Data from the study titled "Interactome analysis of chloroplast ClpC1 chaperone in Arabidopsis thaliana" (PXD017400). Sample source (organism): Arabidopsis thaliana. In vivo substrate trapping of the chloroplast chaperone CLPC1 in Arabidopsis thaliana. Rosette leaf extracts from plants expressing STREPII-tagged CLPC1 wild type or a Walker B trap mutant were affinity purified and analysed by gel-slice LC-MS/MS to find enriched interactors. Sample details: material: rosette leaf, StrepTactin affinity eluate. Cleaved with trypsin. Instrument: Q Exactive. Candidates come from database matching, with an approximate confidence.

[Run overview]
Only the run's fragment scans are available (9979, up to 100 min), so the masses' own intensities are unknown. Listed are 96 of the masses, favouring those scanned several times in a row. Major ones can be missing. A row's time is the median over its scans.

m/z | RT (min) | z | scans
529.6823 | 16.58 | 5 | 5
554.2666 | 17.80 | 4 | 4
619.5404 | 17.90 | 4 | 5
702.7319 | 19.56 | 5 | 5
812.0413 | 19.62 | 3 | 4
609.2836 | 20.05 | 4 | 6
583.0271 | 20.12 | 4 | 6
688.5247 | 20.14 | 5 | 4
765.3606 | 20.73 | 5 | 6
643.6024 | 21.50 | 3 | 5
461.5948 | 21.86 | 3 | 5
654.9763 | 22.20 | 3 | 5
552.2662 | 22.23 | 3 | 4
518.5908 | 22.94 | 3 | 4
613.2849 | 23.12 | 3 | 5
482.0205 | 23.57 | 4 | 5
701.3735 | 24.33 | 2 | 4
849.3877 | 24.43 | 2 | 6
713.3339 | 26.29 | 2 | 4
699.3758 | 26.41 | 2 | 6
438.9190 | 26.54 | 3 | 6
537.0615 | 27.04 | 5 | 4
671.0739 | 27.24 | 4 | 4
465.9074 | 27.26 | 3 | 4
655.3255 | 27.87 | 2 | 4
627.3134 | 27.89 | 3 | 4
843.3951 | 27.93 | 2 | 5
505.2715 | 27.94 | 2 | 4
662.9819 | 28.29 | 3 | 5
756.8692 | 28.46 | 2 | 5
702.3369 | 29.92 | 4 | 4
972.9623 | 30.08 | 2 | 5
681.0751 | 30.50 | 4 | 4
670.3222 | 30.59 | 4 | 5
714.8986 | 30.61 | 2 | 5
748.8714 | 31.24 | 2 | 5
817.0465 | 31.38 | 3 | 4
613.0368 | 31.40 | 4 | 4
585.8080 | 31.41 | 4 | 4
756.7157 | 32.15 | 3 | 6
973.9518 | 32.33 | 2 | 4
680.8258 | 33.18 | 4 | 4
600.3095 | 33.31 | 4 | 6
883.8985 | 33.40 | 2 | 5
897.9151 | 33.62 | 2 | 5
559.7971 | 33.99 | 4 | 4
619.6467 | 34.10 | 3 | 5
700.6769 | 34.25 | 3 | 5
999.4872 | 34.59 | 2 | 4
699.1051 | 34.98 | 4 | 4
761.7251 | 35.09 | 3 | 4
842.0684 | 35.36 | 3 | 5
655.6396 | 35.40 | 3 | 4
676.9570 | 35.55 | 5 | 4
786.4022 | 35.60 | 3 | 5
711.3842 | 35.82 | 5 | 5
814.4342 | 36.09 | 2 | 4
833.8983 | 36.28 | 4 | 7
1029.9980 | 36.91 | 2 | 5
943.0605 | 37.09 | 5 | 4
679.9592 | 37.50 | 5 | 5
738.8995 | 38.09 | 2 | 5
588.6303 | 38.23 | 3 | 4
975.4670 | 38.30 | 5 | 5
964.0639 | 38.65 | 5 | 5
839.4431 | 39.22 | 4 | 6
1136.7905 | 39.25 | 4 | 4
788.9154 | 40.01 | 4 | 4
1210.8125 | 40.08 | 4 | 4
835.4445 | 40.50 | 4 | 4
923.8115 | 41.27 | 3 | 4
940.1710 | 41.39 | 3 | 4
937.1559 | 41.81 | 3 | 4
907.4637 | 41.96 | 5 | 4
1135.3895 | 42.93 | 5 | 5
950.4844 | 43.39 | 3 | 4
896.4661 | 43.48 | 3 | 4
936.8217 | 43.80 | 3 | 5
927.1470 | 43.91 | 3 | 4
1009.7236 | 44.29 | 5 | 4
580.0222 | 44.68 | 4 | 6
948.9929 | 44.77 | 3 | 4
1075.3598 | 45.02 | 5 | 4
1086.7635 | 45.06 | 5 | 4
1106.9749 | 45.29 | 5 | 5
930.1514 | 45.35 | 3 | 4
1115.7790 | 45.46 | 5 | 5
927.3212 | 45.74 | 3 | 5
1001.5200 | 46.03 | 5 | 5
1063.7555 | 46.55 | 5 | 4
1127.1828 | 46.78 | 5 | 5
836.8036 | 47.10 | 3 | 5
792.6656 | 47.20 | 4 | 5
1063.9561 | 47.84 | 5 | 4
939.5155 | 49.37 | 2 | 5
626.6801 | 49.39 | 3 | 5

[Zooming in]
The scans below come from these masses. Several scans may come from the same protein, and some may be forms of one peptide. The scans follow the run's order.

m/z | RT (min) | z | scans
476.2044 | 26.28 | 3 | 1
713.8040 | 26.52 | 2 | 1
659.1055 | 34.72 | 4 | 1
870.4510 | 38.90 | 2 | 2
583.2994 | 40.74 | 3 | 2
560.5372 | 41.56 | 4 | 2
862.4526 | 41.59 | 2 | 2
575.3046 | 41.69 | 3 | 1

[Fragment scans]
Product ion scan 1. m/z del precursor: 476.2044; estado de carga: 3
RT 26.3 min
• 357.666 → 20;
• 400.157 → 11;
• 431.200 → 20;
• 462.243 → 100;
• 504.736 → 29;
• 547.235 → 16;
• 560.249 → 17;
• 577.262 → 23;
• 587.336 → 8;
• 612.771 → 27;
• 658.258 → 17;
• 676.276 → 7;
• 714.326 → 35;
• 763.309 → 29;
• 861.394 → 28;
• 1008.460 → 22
Top hit: DSSEFFHDPSMK
Match probability: 0.99
Lower-ranked matches: none close
From: Single-stranded DNA-binding protein WHY2, mitochondrial (WHY2, Q8VYF7)
Peak identities: 357.666 y6(2+), 431.200 y7(2+), 462.243 y4, 504.736 y8(2+), 577.262 y5, 612.771 y10(2+), 714.326 y6, 861.394 y7, 1008.460 y8

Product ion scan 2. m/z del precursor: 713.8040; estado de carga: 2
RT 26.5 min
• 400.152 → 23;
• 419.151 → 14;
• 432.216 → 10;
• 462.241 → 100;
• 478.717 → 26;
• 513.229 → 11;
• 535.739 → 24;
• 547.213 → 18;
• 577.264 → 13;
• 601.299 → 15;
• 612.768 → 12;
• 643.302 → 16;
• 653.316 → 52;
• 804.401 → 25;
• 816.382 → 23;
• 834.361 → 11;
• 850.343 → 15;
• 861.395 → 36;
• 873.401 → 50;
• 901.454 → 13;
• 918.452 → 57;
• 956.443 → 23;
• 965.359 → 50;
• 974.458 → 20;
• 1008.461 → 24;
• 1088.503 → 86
The same neutral mass as scan 1, at another charge and at about the same time. Recurring here: that scan's y4, y5, y7, y8 and y10(2+).
Top hit: DSSEFFHDPSMK
Match probability: 0.90
Lower-ranked matches: none close
From: Single-stranded DNA-binding protein WHY2, mitochondrial (WHY2, Q8VYF7)
Peak identities: 462.241 y4, 577.264 y5, 612.768 y10(2+), 850.343 b7, 861.395 y7, 965.359 b8, 1008.461 y8

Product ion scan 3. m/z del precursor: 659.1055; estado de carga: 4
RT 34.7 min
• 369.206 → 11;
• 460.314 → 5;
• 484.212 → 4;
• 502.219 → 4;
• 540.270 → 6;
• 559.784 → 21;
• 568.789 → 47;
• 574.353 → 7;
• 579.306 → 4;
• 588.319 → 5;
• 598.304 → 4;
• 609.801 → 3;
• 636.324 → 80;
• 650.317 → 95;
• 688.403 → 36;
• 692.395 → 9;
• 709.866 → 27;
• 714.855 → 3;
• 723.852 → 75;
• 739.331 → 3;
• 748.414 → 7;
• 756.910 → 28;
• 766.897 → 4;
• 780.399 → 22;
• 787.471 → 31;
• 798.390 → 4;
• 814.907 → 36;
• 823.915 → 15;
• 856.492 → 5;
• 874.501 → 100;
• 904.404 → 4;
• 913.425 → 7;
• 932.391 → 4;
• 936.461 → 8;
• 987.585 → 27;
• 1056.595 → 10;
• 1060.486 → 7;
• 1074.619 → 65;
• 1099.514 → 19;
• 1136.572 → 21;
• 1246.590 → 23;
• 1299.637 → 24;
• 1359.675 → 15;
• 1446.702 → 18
Top hit: SLSVKPHADGSGYFISLSVNNSILK
Match probability: 0.90
Lower-ranked matches: none close
From: Single-stranded DNA-binding protein WHY2, mitochondrial (WHY2, Q8VYF7)
Peak identities: 460.314 y4, 559.784 b12-H2O(2+), 568.789 b12(2+), 574.353 y5, 650.317 b13(2+), 688.403 y6, 714.855 b14-H2O(2+), 723.852 b14(2+), 780.399 b15(2+), 787.471 y7, 814.907 b16-H2O(2+), 823.915 b16(2+), 856.492 y8-H2O, 874.501 y8, 987.585 y9, 1074.619 y10, 1136.572 b12, 1299.637 b13, 1446.702 b14

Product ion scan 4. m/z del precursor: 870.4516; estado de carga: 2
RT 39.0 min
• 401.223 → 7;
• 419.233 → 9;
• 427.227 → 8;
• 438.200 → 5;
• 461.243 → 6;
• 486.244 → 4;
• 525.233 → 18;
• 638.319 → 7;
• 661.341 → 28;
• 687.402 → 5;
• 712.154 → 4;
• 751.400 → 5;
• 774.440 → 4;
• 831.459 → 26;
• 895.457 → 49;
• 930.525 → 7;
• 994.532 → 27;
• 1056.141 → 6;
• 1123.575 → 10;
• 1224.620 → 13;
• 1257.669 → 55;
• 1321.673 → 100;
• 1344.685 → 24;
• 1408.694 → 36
Top hit: FALSPTEVGSLISM(+15.99)GSK
Match probability: 0.99
Lower-ranked matches: none close
From: Single-stranded DNA-binding protein WHY2, mitochondrial (WHY2, Q8VYF7)
Peak identities: 401.223 b4-H2O, 419.233 b4, 438.200 y4, 461.243 int LISM(+15.99), 525.233 y5, 638.319 y6, 661.341 y13(2+), 687.402 y7-CH4SO, 751.400 y7, 774.440 y8-CH4SO, 831.459 y9-CH4SO, 895.457 y9, 930.525 y10-CH4SO, 994.532 y10, 1123.575 y11, 1224.620 y12, 1257.669 y13-CH4SO, 1321.673 y13, 1408.694 y14

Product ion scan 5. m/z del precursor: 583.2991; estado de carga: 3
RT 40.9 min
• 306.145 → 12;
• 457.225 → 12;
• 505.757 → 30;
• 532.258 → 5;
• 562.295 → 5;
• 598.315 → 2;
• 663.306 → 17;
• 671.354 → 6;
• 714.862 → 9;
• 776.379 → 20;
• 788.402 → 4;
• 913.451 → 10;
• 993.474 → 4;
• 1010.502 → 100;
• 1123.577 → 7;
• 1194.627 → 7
Top hit: TAFSFALPHIMGWNR
Match probability: 0.99
Lower-ranked matches: none close
From: Single-stranded DNA-binding protein WHY2, mitochondrial (WHY2, Q8VYF7)
Peak identities: 306.145 int AFS, 457.225 y7(2+), 505.757 y8(2+), 532.258 y4, 562.295 y9(2+), 663.306 y5, 671.354 y11(2+), 714.862 y12(2+), 776.379 y6, 788.402 y13(2+), 913.451 y7, 993.474 y8-NH3, 1010.502 y8, 1123.577 y9, 1194.627 y10

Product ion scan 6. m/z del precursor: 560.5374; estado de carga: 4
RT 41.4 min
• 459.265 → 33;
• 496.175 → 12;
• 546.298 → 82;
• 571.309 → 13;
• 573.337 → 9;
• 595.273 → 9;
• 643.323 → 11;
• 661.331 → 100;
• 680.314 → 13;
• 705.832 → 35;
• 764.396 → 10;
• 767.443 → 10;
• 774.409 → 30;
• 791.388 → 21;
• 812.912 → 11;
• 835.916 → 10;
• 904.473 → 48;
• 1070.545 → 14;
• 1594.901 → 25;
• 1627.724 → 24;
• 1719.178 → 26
Top hit: AALSVEPVLPSFTEIDSGNLR and an aluminium ion in place of three protons (+23.958 Da), position not fixed by the fragments
Match probability: 0.40
Lower-ranked matches: none of these (0.60)
From: Single-stranded DNA-binding protein WHY2, mitochondrial (WHY2, Q8VYF7), if the peptide is right
Peak identities: 459.265 y4, 546.298 y5, 595.273 b6, 643.323 y6-H2O, 661.331 y6, 774.409 y7, 791.388 b8, 904.473 b9, 1070.545 b11-H2O

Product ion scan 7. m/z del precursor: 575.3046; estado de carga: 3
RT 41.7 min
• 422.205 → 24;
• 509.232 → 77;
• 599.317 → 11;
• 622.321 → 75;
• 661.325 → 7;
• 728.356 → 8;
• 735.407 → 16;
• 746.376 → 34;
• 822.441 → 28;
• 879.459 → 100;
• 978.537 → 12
Relative to scan 4, this peptide measures about 16.00 Da lighter. Moved by the same mass: scan 4's y4 to 422.205, y5 to 509.232, y6 to 622.321, y7 to 735.407, y9 to 879.459.
Top hit: FALSPTEVGSLISMGSK
Match probability: 0.90
Lower-ranked matches: none close
From: Single-stranded DNA-binding protein WHY2, mitochondrial (WHY2, Q8VYF7)
Peak identities: 422.205 y4, 509.232 y5, 599.317 b6-H2O, 622.321 y6, 728.356 b7-H2O, 735.407 y7, 746.376 b7, 822.441 y8, 879.459 y9, 978.537 y10

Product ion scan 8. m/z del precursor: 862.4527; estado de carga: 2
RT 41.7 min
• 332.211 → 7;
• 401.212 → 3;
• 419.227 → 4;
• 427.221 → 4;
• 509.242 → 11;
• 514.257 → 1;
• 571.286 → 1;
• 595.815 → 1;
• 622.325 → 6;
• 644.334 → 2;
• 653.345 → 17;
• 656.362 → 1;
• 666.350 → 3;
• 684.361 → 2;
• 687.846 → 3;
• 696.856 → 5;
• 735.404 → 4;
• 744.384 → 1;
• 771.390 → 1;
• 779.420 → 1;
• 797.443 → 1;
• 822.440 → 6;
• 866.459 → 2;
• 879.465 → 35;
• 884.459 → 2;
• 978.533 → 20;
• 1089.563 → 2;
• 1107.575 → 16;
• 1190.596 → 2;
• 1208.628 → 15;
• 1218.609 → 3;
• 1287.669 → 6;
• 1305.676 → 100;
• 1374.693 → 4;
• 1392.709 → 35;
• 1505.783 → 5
Same neutral mass as scan 7, at another charge and at about the same time. Shared peaks include that scan's y5, y6, y7, y8, y9 and y10.
Top hit: FALSPTEVGSLISMGSK
Match probability: 0.99
Lower-ranked matches: none close
From: Single-stranded DNA-binding protein WHY2, mitochondrial (WHY2, Q8VYF7)
Peak identities: 419.227 b4, 427.221 int PTEV, 509.242 y5, 595.815 y12-H2O(2+), 622.325 y6, 644.334 y13-H2O(2+), 653.345 y13(2+), 687.846 y14-H2O(2+), 696.856 y14(2+), 735.404 y7, 744.384 y15-H2O(2+), 822.440 y8, 879.465 y9, 884.459 b9-H2O, 978.533 y10, 1089.563 y11-H2O, 1107.575 y11, 1208.628 y12, 1287.669 y13-H2O, 1305.676 y13, 1374.693 y14-H2O, 1392.709 y14, 1505.783 y15

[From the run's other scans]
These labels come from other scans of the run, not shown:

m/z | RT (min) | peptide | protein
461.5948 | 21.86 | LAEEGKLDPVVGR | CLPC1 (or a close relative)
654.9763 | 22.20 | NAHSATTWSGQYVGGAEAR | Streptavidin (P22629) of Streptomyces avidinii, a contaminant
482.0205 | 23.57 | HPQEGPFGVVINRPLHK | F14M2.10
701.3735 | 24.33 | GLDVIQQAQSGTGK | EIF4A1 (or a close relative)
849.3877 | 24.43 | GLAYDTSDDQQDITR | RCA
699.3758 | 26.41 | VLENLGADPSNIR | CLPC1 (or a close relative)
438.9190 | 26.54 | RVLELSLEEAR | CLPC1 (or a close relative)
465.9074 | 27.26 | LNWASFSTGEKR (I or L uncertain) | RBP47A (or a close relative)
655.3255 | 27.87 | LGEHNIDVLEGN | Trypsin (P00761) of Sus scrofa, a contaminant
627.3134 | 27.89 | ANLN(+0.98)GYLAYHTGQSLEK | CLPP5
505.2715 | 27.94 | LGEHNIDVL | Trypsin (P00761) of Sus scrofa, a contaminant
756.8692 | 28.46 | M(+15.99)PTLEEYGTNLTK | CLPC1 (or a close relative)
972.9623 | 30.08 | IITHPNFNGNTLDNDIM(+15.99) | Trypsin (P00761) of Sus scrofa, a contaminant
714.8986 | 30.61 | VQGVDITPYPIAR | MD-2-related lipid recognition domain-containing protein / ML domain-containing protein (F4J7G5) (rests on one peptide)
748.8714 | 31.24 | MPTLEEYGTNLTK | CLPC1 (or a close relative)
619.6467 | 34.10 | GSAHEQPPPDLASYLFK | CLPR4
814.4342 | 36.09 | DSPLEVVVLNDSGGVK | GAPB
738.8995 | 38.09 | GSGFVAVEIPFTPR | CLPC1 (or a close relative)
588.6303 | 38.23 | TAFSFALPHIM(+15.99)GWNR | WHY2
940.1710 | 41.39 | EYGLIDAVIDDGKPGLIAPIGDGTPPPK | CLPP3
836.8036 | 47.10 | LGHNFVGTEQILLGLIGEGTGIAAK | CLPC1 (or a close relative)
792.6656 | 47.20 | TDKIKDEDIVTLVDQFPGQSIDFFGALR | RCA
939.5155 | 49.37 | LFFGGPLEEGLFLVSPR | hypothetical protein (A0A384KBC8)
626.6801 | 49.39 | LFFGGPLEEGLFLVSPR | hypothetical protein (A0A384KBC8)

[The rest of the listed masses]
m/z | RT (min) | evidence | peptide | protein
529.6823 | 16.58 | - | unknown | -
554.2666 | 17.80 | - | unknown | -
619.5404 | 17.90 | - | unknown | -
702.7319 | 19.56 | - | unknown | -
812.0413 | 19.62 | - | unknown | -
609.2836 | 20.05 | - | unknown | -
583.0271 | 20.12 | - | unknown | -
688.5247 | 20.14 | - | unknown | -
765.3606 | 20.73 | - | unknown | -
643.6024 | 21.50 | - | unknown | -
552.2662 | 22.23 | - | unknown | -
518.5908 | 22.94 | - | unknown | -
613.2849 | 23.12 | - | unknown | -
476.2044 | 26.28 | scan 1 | DSSEFFHDPSMK | WHY2
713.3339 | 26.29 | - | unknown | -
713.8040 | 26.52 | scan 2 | DSSEFFHDPSMK | WHY2
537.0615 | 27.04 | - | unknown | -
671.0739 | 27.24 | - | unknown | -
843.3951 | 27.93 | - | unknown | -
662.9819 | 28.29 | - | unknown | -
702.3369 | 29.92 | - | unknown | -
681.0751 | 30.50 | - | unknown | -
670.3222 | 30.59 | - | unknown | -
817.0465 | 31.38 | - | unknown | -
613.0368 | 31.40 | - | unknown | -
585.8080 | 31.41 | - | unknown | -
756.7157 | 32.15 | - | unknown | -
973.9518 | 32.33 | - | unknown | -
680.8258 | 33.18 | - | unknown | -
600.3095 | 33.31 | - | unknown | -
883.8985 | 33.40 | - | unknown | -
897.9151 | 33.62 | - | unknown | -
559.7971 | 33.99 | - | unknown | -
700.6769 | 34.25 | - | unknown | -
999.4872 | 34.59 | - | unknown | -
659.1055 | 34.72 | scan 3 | SLSVKPHADGSGYFISLSVNNSILK | WHY2
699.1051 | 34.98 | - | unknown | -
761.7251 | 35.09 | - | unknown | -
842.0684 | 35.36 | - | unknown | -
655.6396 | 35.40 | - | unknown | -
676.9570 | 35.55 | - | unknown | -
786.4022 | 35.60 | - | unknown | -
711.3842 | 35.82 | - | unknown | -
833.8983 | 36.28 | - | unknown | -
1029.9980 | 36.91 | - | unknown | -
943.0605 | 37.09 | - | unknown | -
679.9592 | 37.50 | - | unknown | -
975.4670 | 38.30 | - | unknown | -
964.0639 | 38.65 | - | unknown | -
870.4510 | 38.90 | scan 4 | FALSPTEVGSLISM(+15.99)GSK | WHY2
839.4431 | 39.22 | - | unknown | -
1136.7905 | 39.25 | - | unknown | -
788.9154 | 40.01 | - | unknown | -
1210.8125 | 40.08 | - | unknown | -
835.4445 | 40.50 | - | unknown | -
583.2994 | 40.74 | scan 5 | TAFSFALPHIMGWNR | WHY2
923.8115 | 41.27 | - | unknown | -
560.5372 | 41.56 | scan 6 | AALSVEPVLPSFTEIDSGNLR and an aluminium ion in place of three protons (+23.958 Da), position not fixed by the fragments (only a guess) | WHY2, if the peptide is right
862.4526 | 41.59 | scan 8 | FALSPTEVGSLISMGSK | WHY2
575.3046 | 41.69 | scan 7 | FALSPTEVGSLISMGSK | WHY2
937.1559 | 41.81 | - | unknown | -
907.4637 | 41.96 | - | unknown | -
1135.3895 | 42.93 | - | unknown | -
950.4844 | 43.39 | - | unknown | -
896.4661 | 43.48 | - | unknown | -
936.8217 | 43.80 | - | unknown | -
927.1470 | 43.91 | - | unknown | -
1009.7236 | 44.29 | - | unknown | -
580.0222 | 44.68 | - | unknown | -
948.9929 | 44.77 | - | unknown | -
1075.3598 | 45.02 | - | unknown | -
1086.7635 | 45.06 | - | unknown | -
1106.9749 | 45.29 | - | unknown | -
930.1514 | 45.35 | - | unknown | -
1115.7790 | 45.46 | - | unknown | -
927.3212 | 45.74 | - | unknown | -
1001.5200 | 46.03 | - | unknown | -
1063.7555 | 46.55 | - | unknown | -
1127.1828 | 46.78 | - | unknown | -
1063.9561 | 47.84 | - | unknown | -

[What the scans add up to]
- Scans 1, 2, 3, 4, 5, 7 and 8: 4 peptides of Single-stranded DNA-binding protein WHY2, mitochondrial (WHY2, Q8VYF7). These scans cover residues 113-141, 151-175 and 194-208 of its 238 residues. Scan 6 may belong here too.